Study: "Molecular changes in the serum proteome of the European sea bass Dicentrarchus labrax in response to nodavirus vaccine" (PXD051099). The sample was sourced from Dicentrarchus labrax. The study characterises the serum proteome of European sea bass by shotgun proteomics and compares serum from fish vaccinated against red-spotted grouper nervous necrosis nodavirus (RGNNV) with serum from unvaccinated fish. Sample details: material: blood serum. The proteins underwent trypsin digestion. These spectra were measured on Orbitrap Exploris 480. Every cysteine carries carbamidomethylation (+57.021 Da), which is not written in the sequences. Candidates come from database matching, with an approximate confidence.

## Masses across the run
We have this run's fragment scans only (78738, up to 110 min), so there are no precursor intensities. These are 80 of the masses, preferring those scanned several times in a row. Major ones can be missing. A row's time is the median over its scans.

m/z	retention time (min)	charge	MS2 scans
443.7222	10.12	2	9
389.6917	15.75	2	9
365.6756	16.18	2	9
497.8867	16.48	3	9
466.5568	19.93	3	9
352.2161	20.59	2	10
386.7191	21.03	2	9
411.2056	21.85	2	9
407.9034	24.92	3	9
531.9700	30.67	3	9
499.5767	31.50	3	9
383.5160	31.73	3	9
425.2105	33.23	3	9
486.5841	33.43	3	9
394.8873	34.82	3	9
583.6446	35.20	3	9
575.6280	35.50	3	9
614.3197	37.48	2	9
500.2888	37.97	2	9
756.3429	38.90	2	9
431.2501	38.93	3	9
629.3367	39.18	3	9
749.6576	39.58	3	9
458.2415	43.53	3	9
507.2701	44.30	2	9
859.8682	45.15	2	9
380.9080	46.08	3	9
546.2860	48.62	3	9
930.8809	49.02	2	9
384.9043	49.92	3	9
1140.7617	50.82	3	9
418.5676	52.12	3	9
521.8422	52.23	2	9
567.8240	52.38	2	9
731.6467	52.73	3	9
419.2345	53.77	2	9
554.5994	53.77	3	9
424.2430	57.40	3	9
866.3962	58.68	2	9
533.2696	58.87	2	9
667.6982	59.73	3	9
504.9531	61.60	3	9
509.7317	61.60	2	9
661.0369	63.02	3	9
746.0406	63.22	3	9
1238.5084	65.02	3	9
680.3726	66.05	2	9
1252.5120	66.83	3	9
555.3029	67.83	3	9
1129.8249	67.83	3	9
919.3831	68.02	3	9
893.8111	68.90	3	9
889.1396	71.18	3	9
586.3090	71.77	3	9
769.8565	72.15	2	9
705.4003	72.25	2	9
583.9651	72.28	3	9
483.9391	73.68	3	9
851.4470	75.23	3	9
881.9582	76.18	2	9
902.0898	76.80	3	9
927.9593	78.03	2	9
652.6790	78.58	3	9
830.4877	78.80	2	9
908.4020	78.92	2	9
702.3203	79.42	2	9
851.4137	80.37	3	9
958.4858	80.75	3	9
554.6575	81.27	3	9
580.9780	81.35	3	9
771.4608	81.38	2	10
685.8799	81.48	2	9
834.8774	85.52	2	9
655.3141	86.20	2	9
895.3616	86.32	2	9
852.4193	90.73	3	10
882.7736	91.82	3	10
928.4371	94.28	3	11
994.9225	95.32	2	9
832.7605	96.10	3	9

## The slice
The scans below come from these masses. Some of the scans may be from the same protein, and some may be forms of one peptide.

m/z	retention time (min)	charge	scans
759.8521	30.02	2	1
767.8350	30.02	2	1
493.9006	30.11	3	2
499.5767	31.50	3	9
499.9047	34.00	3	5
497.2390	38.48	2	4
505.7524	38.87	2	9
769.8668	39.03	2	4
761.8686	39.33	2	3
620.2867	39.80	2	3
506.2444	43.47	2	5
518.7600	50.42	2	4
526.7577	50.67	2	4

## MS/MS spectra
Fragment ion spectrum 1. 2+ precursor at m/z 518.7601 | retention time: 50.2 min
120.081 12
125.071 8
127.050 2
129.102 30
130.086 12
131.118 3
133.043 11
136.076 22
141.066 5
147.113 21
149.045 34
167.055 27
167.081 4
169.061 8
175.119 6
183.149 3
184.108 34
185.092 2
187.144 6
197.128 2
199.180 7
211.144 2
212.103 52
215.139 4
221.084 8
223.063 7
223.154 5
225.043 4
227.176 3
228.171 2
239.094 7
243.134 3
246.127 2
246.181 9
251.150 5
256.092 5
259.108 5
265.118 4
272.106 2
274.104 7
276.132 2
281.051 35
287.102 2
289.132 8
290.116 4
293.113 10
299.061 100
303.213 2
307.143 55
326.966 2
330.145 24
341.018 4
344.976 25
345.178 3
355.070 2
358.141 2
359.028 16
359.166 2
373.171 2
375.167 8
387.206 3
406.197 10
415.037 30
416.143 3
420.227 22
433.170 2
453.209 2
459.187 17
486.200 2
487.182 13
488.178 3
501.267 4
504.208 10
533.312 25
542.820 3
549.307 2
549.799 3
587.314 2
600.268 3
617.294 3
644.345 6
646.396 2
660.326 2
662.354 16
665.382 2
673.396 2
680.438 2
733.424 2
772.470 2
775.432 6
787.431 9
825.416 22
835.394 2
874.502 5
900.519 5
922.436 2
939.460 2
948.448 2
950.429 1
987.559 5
Best match: [Delta:H(2)C(2)]-ANYELLCK
Certainty: 0.85
Could also be: something else (0.15)
Protein: Serotransferrin (A0A8C4EEN9)
Explained peaks: y(1)-18 129.102 | y(1)-17 130.086 | imm. C(cam) 133.043 | imm. Y 136.076 | y(1) 147.113 | a(2) 184.108 | b(2) 212.103 | y(2)-18 289.132 | y(2)-17 290.116 | y(2) 307.143 | b(3)-17 358.141 | b(3) 375.167 | internal LLC 387.206 | internal YEL 406.197 | y(3) 420.227 | b(4)-18 486.200 | b(4)-17 487.182 | b(4) 504.208 | y(4) 533.312 | b(5)-17 600.268 | b(5) 617.294 | y(5)-18 644.345 | y(5) 662.354 | y(6) 825.416 | y(7)-17 922.436 | y(7) 939.460

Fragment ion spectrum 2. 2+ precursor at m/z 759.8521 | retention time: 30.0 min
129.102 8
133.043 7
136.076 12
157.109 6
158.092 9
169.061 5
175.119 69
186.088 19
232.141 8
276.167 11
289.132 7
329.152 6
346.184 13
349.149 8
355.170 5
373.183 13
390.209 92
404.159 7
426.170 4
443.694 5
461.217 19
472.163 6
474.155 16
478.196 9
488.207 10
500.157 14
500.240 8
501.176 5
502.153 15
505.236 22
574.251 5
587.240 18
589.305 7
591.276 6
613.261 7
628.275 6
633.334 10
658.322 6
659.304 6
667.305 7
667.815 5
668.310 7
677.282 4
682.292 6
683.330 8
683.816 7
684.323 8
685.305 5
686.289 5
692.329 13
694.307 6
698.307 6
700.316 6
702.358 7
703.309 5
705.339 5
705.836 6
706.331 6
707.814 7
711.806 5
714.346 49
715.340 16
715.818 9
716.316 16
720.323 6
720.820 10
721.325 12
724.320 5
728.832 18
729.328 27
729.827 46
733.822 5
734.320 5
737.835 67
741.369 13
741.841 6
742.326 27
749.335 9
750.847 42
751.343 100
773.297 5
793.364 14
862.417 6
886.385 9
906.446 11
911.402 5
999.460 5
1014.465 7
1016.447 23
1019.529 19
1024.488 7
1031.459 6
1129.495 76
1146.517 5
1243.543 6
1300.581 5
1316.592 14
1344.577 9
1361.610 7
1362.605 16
Best match: ANYELLCKDNTR with a sodium ion in place of a proton (+21.982 Da); the site is not settled
Certainty: 0.90
Could also be: none found
Protein: Serotransferrin (A0A8C4EEN9)
Explained peaks: imm. C(cam) 133.043 | imm. Y 136.076 | y(1)-18 157.109 | a(2) 158.092 | b(2)-17 169.061 | y(1) 175.119 | b(2) 186.088 | y(2) 276.167 | internal CK 289.132 | b(3) 349.149 | y(3)-17 373.183 | y(3) 390.209 | internal CKD 404.159 | y(4)-17 488.207 | y(4) 505.236 | b(5) 613.261 | y(5) 633.334 | y(10)^2+ 667.305 | y(11)-18^2+ 715.340 | y(11)-17^2+ 715.818 | y(11)^2+ 724.320 | p-18^2+ 750.847 | p-17^2+ 751.343 | y(6) 793.364 | b(7) 886.385 | y(7) 906.446 | b(8) 1014.465 | y(8) 1019.529 | b(9) 1129.495 | b(10) 1243.543 | y(10)-17 1316.592 | b(11) 1344.577

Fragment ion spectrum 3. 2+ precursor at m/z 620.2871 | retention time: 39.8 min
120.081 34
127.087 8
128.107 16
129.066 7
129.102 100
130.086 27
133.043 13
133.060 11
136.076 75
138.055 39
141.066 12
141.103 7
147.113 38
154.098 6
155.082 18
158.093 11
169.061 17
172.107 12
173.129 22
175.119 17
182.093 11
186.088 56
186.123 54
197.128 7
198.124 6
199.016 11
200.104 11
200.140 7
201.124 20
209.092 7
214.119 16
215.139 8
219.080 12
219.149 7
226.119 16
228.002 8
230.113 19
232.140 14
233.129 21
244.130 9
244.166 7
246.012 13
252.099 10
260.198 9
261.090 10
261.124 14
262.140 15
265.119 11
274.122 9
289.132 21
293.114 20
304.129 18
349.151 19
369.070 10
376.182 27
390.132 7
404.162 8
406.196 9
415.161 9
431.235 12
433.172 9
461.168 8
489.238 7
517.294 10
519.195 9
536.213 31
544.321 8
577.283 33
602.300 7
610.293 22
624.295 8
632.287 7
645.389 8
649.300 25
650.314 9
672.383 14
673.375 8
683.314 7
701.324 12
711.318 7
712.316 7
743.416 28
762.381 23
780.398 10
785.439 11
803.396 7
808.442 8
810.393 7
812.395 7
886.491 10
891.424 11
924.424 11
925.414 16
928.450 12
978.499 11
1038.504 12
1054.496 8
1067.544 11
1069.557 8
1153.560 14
Best match: ANYELLCKDN
Certainty: 0.99
Could also be: none found
Protein: Serotransferrin (A0A8C4EEN9)
Explained peaks: imm. C(cam) 133.043 | y(1) 133.060 | imm. Y 136.076 | a(2) 158.093 | b(2)-17 169.061 | b(2) 186.088 | b(3) 349.151 | y(3) 376.182 | internal CKD 404.162 | internal YEL 406.196 | b(4)-17 461.168 | y(4) 536.213 | y(5) 649.300 | y(6) 762.381 | y(7) 891.424 | y(8) 1054.496

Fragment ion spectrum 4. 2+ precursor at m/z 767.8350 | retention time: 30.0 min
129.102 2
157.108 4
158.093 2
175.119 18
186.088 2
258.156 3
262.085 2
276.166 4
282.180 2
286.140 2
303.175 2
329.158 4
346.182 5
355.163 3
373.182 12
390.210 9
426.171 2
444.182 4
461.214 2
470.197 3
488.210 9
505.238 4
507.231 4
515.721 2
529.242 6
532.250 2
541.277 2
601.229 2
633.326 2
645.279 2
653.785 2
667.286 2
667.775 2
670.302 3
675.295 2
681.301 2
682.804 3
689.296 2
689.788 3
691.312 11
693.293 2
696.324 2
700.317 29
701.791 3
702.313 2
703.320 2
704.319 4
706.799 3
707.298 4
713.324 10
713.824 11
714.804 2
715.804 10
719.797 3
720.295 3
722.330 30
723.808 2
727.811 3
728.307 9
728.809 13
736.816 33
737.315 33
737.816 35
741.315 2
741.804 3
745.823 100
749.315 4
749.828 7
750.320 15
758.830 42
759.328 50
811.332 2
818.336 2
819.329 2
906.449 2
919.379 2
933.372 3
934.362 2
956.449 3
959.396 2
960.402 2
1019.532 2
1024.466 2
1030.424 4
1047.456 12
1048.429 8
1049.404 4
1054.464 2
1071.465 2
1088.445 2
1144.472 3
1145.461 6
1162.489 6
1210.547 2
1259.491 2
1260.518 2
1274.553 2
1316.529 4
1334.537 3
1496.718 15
Relative to scan 2, the neutral mass is about 15.97 Da heavier. Shared peaks include scan 2's b(2), y(1), y(2), y(3), y(4), y(5), y(7) and y(8). Moved by the same mass, divided by the ion's charge: scan 2's b(9) to 1145.461, y(10)^2+ to 675.295.
Best match: ANYELLCKDNTR and a calcium ion in place of two protons (+37.947 Da), position not fixed by the fragments
Certainty: 0.75
Could also be: something else (0.25)
Protein: Serotransferrin (A0A8C4EEN9), if the peptide is right
Explained peaks: y(1)-18 157.108 | a(2) 158.093 | y(1) 175.119 | b(2) 186.088 | y(2)-18 258.156 | y(2) 276.166 | y(3)-17 373.182 | y(3) 390.210 | y(4)-17 488.210 | y(4) 505.238 | b(8)^2+ 515.721 | y(5) 633.326 | y(10)^2+ 675.295 | y(11)-17^2+ 723.808 | p-18^2+ 758.830 | p-17^2+ 759.328 | y(7) 906.449 | y(8) 1019.532 | b(9) 1145.461

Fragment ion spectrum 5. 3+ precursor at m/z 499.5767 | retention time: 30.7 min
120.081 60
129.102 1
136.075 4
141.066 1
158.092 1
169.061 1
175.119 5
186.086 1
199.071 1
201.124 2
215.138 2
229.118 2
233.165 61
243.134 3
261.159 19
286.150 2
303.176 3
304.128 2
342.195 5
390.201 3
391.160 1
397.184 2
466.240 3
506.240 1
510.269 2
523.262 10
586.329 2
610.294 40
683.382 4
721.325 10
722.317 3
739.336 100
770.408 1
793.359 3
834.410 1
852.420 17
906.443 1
Relative to scan 2, this peptide measures about 21.98 Da lighter. Recurring here: scan 2's b(2), y(1), y(6) and y(7).
Best match: ANYELLCKDNTR
Certainty: 0.90
Could also be: none found
Protein: Serotransferrin (A0A8C4EEN9)
Explained peaks: imm. Y 136.075 | a(2) 158.092 | b(2)-17 169.061 | y(1) 175.119 | b(2) 186.086 | y(6)^2+ 397.184 | y(8)^2+ 510.269 | y(6) 793.359 | y(7) 906.443
Likely interfering peptide: FLESGYQR, 2+, precursor 500.25. Ions: b(2) 261.159 | y(2) 303.176 | b(3) 390.201 | y(3) 466.240 | y(4) 523.262 | y(5) 610.294 | y(6) 739.336 | y(7) 852.420

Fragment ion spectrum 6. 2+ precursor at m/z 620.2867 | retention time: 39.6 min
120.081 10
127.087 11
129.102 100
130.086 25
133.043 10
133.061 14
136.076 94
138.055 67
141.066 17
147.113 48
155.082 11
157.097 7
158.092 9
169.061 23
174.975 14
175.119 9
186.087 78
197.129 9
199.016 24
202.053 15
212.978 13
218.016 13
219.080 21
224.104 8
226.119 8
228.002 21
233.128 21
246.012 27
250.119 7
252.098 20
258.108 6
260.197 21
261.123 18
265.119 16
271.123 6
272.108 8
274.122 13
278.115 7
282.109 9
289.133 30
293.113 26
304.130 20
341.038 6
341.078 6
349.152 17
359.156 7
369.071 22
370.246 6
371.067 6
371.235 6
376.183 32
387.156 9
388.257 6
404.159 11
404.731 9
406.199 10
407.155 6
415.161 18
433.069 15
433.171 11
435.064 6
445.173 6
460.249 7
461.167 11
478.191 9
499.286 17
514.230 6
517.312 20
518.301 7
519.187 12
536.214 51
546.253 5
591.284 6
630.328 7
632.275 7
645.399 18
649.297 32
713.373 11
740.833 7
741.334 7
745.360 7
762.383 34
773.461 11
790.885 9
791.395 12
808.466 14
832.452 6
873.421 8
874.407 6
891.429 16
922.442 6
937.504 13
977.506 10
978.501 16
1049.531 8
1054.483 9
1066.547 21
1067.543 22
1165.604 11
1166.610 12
Same precursor as scan 3 and at about the same time. Recurring here: that scan's b(3), y(1), y(3), y(4), y(5), y(6), y(7) and y(8).
Best match: ANYELLCKDN
Certainty: 0.99
Could also be: none found
Protein: Serotransferrin (A0A8C4EEN9)
Explained peaks: imm. C(cam) 133.043 | y(1) 133.061 | imm. Y 136.076 | a(2) 158.092 | b(2)-17 169.061 | b(2) 186.087 | b(3) 349.152 | y(3)-17 359.156 | y(3) 376.183 | internal CKD 404.159 | internal YEL 406.199 | internal NYE 407.155 | b(4)-17 461.167 | b(4) 478.191 | y(4)-17 519.187 | y(4) 536.214 | b(5) 591.284 | y(5)-17 632.275 | y(5) 649.297 | y(6)-17 745.360 | y(6) 762.383 | y(7)-18 873.421 | y(7)-17 874.407 | y(7) 891.429 | y(8) 1054.483

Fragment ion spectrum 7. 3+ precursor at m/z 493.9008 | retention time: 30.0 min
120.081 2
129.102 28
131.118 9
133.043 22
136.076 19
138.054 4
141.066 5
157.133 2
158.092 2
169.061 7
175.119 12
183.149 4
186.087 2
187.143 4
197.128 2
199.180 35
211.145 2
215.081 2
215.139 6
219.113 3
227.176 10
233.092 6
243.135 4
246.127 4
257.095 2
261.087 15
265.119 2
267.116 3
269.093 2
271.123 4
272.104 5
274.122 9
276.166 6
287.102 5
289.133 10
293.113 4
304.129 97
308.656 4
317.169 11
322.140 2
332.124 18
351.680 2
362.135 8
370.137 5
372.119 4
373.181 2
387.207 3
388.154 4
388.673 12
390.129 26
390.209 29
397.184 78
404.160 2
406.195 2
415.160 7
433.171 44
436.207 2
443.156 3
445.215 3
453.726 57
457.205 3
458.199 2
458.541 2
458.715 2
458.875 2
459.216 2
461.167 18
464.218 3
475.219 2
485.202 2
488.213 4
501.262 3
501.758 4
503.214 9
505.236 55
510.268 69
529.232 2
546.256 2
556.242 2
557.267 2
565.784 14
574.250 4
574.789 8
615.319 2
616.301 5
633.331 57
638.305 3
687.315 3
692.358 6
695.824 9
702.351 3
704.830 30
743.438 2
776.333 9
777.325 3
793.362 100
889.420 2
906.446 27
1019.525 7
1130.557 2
Against scan 5, this peptide measures about 17.03 Da lighter. Shared peaks include scan 5's y(1), y(6), y(6)^2+, y(7) and y(8)^2+. Moved by the same mass: that scan's b(2) to 169.061.
Best match: AN[Ammonia-loss]YELLCKDNTR
Certainty: 0.70
Could also be: something else (0.30)
Protein: Serotransferrin (A0A8C4EEN9), if the peptide is right
Explained peaks: imm. C(cam) 133.043 | imm. Y 136.076 | a(2) 141.066 | y(1)-17 158.092 | b(2) 169.061 | y(1) 175.119 | internal LL-28 199.180 | internal EL-28 215.139 | internal LL 227.176 | internal N[Ammonia-loss]Y-28 233.092 | internal EL 243.135 | internal LC-28 246.127 | internal N[Ammonia-loss]Y 261.087 | internal YE-28 265.119 | internal LC 274.122 | y(2) 276.166 | internal CK 289.133 | internal YE 293.113 | a(3) 304.129 | y(5)-17^2+ 308.656 | y(5)^2+ 317.169 | b(3) 332.124 | internal N[Ammonia-loss]YE-18 372.119 | y(3)-17 373.181 | internal LLC 387.207 | y(6)-17^2+ 388.673 | internal N[Ammonia-loss]YE 390.129 | y(3) 390.209 | y(6)^2+ 397.184 | internal CKD 404.160 | internal YEL 406.195 | a(4) 433.171 | b(4)-18 443.156 | y(7)-17^2+ 445.215 | y(7)^2+ 453.726 | b(4) 461.167 | y(4)-17 488.213 | y(8)-18^2+ 501.262 | y(8)-17^2+ 501.758 | internal N[Ammonia-loss]YEL 503.214 | y(4) 505.236 | y(8)^2+ 510.268 | a(5) 546.256 | b(5)-18 556.242 | y(9)-18^2+ 565.784 | b(5) 574.250 | y(9)^2+ 574.789 | y(5)-18 615.319 | y(5)-17 616.301 | y(5) 633.331 | y(11)-18^2+ 695.824 | y(11)^2+ 704.830 | y(6)-17 776.333 | y(6) 793.362 | y(7)-17 889.420 | y(7) 906.446 | y(8) 1019.525 | y(9)-18 1130.557

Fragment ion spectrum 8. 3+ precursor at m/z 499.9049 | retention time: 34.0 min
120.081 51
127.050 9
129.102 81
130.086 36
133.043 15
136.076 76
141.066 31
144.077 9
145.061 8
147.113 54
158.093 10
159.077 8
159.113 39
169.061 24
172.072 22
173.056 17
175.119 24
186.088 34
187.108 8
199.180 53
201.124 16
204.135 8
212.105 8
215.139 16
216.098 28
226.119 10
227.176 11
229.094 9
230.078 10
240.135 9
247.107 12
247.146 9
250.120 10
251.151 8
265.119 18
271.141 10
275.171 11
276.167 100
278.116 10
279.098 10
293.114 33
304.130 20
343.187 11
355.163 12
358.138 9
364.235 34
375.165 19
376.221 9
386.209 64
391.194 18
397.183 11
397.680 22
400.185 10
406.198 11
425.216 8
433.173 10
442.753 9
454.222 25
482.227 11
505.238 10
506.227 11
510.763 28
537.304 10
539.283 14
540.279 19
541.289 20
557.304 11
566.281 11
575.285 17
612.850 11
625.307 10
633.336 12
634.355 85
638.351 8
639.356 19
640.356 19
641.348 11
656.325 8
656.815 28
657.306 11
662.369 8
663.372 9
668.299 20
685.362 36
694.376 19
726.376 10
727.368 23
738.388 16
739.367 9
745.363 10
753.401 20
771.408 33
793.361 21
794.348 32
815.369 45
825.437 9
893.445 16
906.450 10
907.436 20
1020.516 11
Relative to scan 5, this peptide measures about 0.98 Da heavier. Recurring here: scan 5's b(2) and y(1). Moved by the same mass, divided by the ion's charge: scan 5's y(6) to 794.348, y(6)^2+ to 397.680, y(7) to 907.436, y(8)^2+ to 510.763.
Best match: ANYELLCKDN[Deamidated]TR
Certainty: 0.99
Could also be: none found
Protein: Serotransferrin (A0A8C4EEN9)
Explained peaks: imm. C(cam) 133.043 | imm. Y 136.076 | a(2) 158.093 | b(2)-17 169.061 | y(1) 175.119 | b(2) 186.088 | y(2) 276.167 | y(3) 391.194 | y(6)^2+ 397.680 | internal YEL 406.198 | y(7)^2+ 454.222 | y(4) 506.227 | y(8)^2+ 510.763 | y(9)-18^2+ 566.281 | y(9)^2+ 575.285 | y(10)^2+ 656.815 | y(6) 794.348 | y(7) 907.436 | y(8) 1020.516

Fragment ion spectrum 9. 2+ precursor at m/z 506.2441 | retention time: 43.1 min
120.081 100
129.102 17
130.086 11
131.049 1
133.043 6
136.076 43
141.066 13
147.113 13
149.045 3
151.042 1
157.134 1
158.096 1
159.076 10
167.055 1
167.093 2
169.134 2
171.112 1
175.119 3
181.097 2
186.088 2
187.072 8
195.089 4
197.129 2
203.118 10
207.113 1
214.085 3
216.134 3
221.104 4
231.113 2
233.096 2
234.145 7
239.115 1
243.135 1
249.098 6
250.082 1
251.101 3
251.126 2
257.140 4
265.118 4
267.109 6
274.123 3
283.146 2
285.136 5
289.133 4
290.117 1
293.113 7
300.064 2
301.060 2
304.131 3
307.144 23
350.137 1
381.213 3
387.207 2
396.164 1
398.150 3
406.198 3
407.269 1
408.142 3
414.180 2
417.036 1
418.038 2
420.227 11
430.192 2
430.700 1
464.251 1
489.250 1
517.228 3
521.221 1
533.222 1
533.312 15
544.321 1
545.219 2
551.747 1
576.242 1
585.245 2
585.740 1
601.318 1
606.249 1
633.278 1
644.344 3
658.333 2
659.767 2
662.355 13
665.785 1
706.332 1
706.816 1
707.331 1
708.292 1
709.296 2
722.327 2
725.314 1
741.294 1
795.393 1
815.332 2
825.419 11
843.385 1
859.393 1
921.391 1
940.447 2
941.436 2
Relative to scan 1, the neutral mass is about 25.03 Da lighter. The peaks in common include scan 1's y(1), y(2), y(3), y(4), y(5) and y(6). Shifted by that mass: scan 1's b(2) to 187.072, b(3) to 350.137.
Best match: AN[Deamidated]YELLCK
Certainty: 0.99
Could also be: none found
Protein: Serotransferrin (A0A8C4EEN9)
Explained peaks: y(1)-18 129.102 | y(1)-17 130.086 | imm. C(cam) 133.043 | imm. Y 136.076 | y(1) 147.113 | a(2) 159.076 | b(2) 187.072 | y(2)-18 289.133 | y(2)-17 290.117 | y(2) 307.144 | b(3) 350.137 | internal LLC 387.207 | internal YEL 406.198 | internal N[Deamidated]YE 408.142 | y(3) 420.227 | internal N[Deamidated]YEL 521.221 | y(4) 533.312 | y(5)-18 644.344 | y(5) 662.355 | y(6) 825.419 | y(7) 940.447

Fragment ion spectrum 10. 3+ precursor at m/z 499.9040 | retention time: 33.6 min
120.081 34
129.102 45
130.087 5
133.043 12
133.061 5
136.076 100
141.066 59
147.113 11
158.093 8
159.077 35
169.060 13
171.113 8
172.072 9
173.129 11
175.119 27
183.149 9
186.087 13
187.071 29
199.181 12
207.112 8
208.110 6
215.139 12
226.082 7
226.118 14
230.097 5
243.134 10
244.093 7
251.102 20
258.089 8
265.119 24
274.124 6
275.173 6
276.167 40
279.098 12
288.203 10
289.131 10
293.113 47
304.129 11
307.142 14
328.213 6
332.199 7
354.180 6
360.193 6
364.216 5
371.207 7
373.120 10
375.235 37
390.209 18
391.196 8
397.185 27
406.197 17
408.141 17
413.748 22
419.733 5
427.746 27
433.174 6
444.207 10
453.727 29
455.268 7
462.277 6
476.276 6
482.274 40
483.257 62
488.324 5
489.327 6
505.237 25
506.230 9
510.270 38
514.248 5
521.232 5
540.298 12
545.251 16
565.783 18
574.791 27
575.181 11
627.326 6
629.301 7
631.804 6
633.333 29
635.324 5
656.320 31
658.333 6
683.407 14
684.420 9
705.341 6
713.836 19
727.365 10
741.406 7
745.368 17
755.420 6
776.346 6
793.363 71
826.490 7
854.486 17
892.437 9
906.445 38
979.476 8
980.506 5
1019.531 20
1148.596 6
Compared with scan 5, the neutral mass is about 0.98 Da heavier. Shared peaks include scan 5's y(1), y(6), y(6)^2+, y(7) and y(8)^2+. Shifted by that mass: that scan's b(2) to 187.071.
Best match: AN[Deamidated]YELLCKDNTR
Certainty: 0.99
Could also be: none found
Protein: Serotransferrin (A0A8C4EEN9)
Explained peaks: imm. C(cam) 133.043 | imm. Y 136.076 | y(1)-17 158.093 | a(2) 159.077 | b(2)-18 169.060 | y(1) 175.119 | b(2) 187.071 | y(2) 276.167 | y(3) 390.209 | y(6)^2+ 397.185 | internal YEL 406.197 | internal N[Deamidated]YE 408.141 | y(7)^2+ 453.727 | y(4) 505.237 | y(8)^2+ 510.270 | y(9)-18^2+ 565.783 | y(9)^2+ 574.791 | y(5) 633.333 | y(10)^2+ 656.320 | b(6) 705.341 | y(11)^2+ 713.836 | y(6) 793.363 | y(7) 906.445 | y(8) 1019.531

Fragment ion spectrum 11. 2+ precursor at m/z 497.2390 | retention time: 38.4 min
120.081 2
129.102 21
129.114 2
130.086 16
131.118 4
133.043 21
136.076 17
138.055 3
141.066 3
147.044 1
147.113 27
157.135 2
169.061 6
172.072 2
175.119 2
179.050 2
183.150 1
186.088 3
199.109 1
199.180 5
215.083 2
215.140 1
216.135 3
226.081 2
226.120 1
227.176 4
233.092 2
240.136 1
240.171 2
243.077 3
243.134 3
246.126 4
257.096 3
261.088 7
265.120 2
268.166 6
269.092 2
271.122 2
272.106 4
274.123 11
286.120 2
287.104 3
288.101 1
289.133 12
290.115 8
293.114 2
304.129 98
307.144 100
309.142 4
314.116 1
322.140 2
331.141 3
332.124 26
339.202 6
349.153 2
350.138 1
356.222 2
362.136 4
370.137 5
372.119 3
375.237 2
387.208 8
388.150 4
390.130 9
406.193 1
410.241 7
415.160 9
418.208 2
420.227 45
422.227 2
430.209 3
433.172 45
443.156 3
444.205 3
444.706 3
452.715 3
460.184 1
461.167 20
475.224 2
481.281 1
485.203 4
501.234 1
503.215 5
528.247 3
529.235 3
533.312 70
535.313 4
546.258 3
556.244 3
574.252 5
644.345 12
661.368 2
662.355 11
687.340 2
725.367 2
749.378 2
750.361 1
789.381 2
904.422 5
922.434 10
Against scan 9, this peptide measures about 18.01 Da lighter. Shared peaks include that scan's y(1), y(2), y(3), y(4) and y(5). Shifted by that mass: that scan's b(2) to 169.061, b(3) to 332.124, y(7) to 922.434.
Best match: AN[Ammonia-loss]YELLCK
Certainty: 0.70
Could also be: something else (0.30)
Protein: Serotransferrin (A0A8C4EEN9), if the peptide is right
Explained peaks: y(1)-18 129.102 | y(1)-17 130.086 | imm. C(cam) 133.043 | imm. Y 136.076 | a(2) 141.066 | y(1) 147.113 | b(2) 169.061 | internal LL-28 199.180 | internal EL-28 215.140 | internal LL 227.176 | internal N[Ammonia-loss]Y-28 233.092 | internal EL 243.134 | internal LC-28 246.126 | internal N[Ammonia-loss]Y 261.088 | internal YE-28 265.120 | internal LC 274.123 | y(2)-18 289.133 | y(2)-17 290.115 | internal YE 293.114 | a(3) 304.129 | y(2) 307.144 | b(3)-18 314.116 | b(3) 332.124 | internal N[Ammonia-loss]YE-18 372.119 | internal LLC 387.208 | internal N[Ammonia-loss]YE 390.130 | y(3) 420.227 | a(4) 433.172 | b(4)-18 443.156 | y(7)-18^2+ 452.715 | b(4) 461.167 | internal N[Ammonia-loss]YEL 503.215 | y(4) 533.312 | a(5) 546.258 | b(5)-18 556.244 | b(5) 574.252 | y(5)-18 644.345 | y(5) 662.355 | b(6) 687.340 | y(7)-18 904.422 | y(7) 922.434

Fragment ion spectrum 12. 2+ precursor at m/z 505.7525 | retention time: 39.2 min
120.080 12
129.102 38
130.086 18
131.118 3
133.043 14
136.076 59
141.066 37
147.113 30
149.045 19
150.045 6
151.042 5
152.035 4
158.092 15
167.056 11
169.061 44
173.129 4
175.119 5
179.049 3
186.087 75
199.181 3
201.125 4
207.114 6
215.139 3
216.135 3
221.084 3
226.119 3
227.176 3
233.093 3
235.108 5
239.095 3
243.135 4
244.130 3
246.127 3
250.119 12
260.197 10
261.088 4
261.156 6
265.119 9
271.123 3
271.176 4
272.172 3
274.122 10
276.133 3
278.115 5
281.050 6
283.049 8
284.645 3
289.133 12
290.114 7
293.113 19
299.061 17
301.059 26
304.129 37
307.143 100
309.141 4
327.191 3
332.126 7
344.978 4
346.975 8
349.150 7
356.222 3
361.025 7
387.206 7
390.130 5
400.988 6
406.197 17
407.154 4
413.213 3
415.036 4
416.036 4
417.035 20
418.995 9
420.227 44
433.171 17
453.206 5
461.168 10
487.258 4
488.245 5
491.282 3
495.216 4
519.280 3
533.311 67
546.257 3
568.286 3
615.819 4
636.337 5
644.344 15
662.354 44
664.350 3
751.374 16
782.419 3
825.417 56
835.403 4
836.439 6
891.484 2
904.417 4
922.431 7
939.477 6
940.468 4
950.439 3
Against scan 9, this peptide measures about 0.98 Da lighter. Recurring here: that scan's y(1), y(2), y(3), y(4), y(5) and y(6). Moved by the same mass: that scan's b(2) to 186.087, b(3) to 349.150.
Best match: ANYELLCK
Certainty: 0.99
Could also be: none found
Protein: Serotransferrin (A0A8C4EEN9)
Explained peaks: y(1)-18 129.102 | y(1)-17 130.086 | imm. C(cam) 133.043 | imm. Y 136.076 | y(1) 147.113 | a(2) 158.092 | b(2)-17 169.061 | b(2) 186.087 | internal LL-28 199.181 | internal EL-28 215.139 | internal LL 227.176 | internal EL 243.135 | internal LC-28 246.127 | internal NY-28 250.119 | internal YE-28 265.119 | internal LC 274.122 | internal NY 278.115 | y(2)-18 289.133 | y(2)-17 290.114 | internal YE 293.113 | y(2) 307.143 | b(3)-17 332.126 | b(3) 349.150 | internal LLC 387.206 | internal YEL 406.197 | internal NYE 407.154 | y(6)^2+ 413.213 | y(3) 420.227 | b(4)-17 461.168 | internal YELL 519.280 | y(4) 533.311 | y(5)-18 644.344 | y(5) 662.354 | y(6) 825.417 | y(7)-17 922.431

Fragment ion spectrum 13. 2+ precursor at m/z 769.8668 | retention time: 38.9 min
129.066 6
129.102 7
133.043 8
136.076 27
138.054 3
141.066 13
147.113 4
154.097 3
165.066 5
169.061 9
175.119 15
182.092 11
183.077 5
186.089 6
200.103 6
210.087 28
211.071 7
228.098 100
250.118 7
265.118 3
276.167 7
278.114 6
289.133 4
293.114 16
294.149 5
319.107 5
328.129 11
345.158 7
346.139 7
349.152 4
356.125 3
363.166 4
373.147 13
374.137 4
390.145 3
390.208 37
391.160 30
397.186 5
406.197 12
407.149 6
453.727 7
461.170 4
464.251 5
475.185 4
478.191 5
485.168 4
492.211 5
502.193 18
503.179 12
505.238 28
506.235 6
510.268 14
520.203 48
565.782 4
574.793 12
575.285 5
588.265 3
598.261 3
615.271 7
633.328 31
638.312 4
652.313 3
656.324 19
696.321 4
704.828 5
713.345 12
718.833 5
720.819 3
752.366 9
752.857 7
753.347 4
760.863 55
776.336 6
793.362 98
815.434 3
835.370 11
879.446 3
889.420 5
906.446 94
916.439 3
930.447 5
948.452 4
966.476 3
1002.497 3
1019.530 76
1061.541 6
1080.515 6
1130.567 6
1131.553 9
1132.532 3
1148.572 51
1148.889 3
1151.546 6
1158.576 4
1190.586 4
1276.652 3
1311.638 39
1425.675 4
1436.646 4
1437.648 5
Best match: [Acetyl]-ANYELLCKDNTR
Certainty: 0.45
Could also be: something else (0.55)
Protein: Serotransferrin (A0A8C4EEN9), if the peptide is right
Explained peaks: imm. C(cam) 133.043 | imm. Y 136.076 | y(1) 175.119 | a(2) 200.103 | b(2)-18 210.087 | b(2)-17 211.071 | b(2) 228.098 | internal NY-28 250.118 | internal YE-28 265.118 | y(2) 276.167 | internal NY 278.114 | internal CK 289.133 | internal YE 293.114 | a(3) 363.166 | b(3)-18 373.147 | b(3)-17 374.137 | y(3) 390.208 | b(3) 391.160 | y(6)^2+ 397.186 | internal YEL 406.197 | y(7)^2+ 453.727 | a(4) 492.211 | b(4)-18 502.193 | b(4)-17 503.179 | y(4) 505.238 | y(8)^2+ 510.268 | b(4) 520.203 | y(9)-18^2+ 565.782 | y(9)^2+ 574.793 | b(5)-18 615.271 | y(5) 633.328 | y(10)^2+ 656.324 | y(11)-17^2+ 704.828 | y(11)^2+ 713.345 | p-18^2+ 760.863 | y(6)-17 776.336 | y(6) 793.362 | y(7)-17 889.420 | y(7) 906.446 | y(8)-17 1002.497 | y(8) 1019.530 | y(9)-18 1130.567 | y(9)-17 1131.553 | y(9) 1148.572 | y(10) 1311.638 | y(11) 1425.675

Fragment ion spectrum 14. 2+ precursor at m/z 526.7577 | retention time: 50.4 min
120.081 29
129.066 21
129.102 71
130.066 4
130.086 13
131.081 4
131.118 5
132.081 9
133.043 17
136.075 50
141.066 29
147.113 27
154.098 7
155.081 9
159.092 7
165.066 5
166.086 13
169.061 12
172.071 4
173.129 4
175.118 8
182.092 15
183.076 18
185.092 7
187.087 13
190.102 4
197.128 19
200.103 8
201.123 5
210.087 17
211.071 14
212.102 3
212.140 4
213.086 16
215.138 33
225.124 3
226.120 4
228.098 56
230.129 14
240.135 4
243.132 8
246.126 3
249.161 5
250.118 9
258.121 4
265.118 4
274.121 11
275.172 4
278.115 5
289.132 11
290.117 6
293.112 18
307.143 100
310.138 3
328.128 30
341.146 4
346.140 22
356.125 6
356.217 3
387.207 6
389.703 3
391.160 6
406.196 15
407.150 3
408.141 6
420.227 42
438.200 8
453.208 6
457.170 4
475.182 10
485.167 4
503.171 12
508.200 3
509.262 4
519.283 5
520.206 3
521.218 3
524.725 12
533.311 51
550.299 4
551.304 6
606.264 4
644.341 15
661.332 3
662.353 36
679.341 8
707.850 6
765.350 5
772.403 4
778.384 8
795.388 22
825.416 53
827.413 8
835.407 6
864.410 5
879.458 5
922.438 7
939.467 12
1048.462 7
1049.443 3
Relative to scan 12, this peptide measures about 42.01 Da heavier. Recurring here: scan 12's y(1), y(2), y(3), y(4), y(5) and y(6). Shifted by that mass: that scan's b(2) to 228.098, b(3) to 391.160.
Best match: [Acetyl]-ANYELLCK
Certainty: 0.80
Could also be: something else (0.20)
Protein: Serotransferrin (A0A8C4EEN9), if the peptide is right
Explained peaks: y(1)-18 129.102 | y(1)-17 130.086 | imm. C(cam) 133.043 | imm. Y 136.075 | y(1) 147.113 | a(2) 200.103 | b(2)-18 210.087 | b(2)-17 211.071 | internal EL-28 215.138 | internal EL-18 225.124 | b(2) 228.098 | internal EL 243.132 | internal LC-28 246.126 | internal NY-28 250.118 | internal YE-28 265.118 | internal LC 274.121 | internal NY 278.115 | y(2)-18 289.132 | y(2)-17 290.117 | internal YE 293.112 | y(2) 307.143 | internal ELL 356.217 | internal LLC 387.207 | b(3) 391.160 | internal YEL 406.196 | y(3) 420.227 | b(4)-17 503.171 | internal YELL 519.283 | b(4) 520.206 | y(4) 533.311 | y(5)-18 644.341 | y(5) 662.353 | y(6) 825.416 | y(7)-17 922.438 | y(7) 939.467

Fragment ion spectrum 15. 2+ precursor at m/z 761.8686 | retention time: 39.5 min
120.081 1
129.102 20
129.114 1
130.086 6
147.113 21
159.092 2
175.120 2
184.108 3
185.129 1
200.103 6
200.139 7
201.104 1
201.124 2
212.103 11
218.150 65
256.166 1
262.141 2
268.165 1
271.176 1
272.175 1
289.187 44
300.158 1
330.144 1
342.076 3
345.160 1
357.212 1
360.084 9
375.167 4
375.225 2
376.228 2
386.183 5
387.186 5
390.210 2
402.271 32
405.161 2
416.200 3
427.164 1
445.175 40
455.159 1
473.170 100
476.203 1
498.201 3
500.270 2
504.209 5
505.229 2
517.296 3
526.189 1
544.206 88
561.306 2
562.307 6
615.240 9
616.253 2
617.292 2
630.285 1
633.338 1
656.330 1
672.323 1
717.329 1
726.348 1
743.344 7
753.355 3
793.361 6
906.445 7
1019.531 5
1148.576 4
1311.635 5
Best match: [Delta:H(2)C(2)]-ANYELLCKDNTR
Certainty: 0.25
Could also be: something else (0.75)
Protein: Serotransferrin (A0A8C4EEN9), if the peptide is right
Explained peaks: imm. R 129.114 | y(1) 175.120 | a(2) 184.108 | b(2) 212.103 | b(3) 375.167 | y(3) 390.210 | b(4) 504.209 | b(5) 617.292 | y(5) 633.338 | y(10)^2+ 656.330 | p-17^2+ 753.355 | y(6) 793.361 | y(7) 906.445 | y(8) 1019.531 | y(9) 1148.576 | y(10) 1311.635

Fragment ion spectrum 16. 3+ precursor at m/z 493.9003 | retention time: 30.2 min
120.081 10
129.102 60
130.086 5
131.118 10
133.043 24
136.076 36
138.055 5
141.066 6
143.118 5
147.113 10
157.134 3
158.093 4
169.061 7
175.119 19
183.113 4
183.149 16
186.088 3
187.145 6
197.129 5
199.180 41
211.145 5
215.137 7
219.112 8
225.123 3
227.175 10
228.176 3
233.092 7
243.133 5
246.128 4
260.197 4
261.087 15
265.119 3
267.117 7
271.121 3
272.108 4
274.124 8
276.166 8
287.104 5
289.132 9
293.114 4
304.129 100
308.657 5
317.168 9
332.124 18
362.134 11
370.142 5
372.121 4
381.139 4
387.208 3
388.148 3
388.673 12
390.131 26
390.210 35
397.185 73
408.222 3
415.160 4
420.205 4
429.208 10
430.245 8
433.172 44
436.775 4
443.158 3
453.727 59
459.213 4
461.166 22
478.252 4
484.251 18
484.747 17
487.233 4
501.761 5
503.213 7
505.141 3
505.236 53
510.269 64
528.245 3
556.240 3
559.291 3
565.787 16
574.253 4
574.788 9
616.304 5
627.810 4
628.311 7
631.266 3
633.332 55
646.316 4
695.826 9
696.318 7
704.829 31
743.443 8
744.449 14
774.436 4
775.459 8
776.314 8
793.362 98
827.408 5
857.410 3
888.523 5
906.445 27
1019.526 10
Against scan 5, this peptide measures about 17.03 Da lighter. Shared peaks include scan 5's y(1), y(6), y(6)^2+, y(7) and y(8)^2+. Moved by the same mass: that scan's b(2) to 169.061.
Best match: AN[Ammonia-loss]YELLCKDNTR
Certainty: 0.70
Could also be: something else (0.30)
Protein: Serotransferrin (A0A8C4EEN9), if the peptide is right
Explained peaks: imm. C(cam) 133.043 | imm. Y 136.076 | a(2) 141.066 | y(1)-17 158.093 | b(2) 169.061 | y(1) 175.119 | internal LL-28 199.180 | internal EL-28 215.137 | internal EL-18 225.123 | internal LL 227.175 | internal LL M+1 228.176 | internal N[Ammonia-loss]Y-28 233.092 | internal EL 243.133 | internal LC-28 246.128 | internal N[Ammonia-loss]Y 261.087 | internal YE-28 265.119 | internal LC 274.124 | y(2) 276.166 | internal CK 289.132 | internal YE 293.114 | a(3) 304.129 | y(5)-17^2+ 308.657 | y(5)^2+ 317.168 | b(3) 332.124 | internal N[Ammonia-loss]YE-18 372.121 | internal LLC 387.208 | y(6)-17^2+ 388.673 | internal N[Ammonia-loss]YE 390.131 | y(3) 390.210 | y(6)^2+ 397.185 | a(4) 433.172 | b(4)-18 443.158 | y(7)^2+ 453.727 | b(4) 461.166 | y(8)-17^2+ 501.761 | internal N[Ammonia-loss]YEL 503.213 | y(4) 505.236 | y(8)^2+ 510.269 | b(5)-18 556.240 | y(9)-18^2+ 565.787 | b(5) 574.253 | y(9)^2+ 574.788 | y(5)-17 616.304 | y(5) 633.332 | y(11)-18^2+ 695.826 | y(11)-17^2+ 696.318 | y(11)^2+ 704.829 | y(6) 793.362 | y(7) 906.445 | y(8) 1019.526

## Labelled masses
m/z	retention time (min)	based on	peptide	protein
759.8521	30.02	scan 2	ANYELLCKDNTR plus a sodium ion in place of a proton (+21.982 Da), site not determined	Serotransferrin (A0A8C4EEN9)
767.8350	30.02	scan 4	ANYELLCKDNTR, carrying a calcium ion in place of two protons (+37.947 Da) at an undetermined site (uncertain)	Serotransferrin (A0A8C4EEN9), if the peptide is right
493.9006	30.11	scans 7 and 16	AN[Ammonia-loss]YELLCKDNTR (uncertain)	Serotransferrin (A0A8C4EEN9), if the peptide is right
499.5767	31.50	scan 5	ANYELLCKDNTR	Serotransferrin (A0A8C4EEN9)
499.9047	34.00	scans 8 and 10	ANYELLCKDN[Deamidated]TR	Serotransferrin (A0A8C4EEN9)
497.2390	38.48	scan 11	AN[Ammonia-loss]YELLCK (uncertain)	Serotransferrin (A0A8C4EEN9), if the peptide is right
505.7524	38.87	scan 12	ANYELLCK	Serotransferrin (A0A8C4EEN9)
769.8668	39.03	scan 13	[Acetyl]-ANYELLCKDNTR (only a guess)	Serotransferrin (A0A8C4EEN9), if the peptide is right
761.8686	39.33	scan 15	[Delta:H(2)C(2)]-ANYELLCKDNTR (only a guess)	Serotransferrin (A0A8C4EEN9), if the peptide is right
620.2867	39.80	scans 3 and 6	ANYELLCKDN	Serotransferrin (A0A8C4EEN9)
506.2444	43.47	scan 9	AN[Deamidated]YELLCK	Serotransferrin (A0A8C4EEN9)
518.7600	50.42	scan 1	[Delta:H(2)C(2)]-ANYELLCK	Serotransferrin (A0A8C4EEN9)
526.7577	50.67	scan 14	[Acetyl]-ANYELLCK (uncertain)	Serotransferrin (A0A8C4EEN9), if the peptide is right

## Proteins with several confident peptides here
- Scans 1, 2, 3, 5, 6, 8, 9, 10 and 12: 3 peptides of Serotransferrin (A0A8C4EEN9). These scans cover residues 229-240 of its 685 residues. Scans 4, 7, 11, 13, 14, 15 and 16 may belong here too.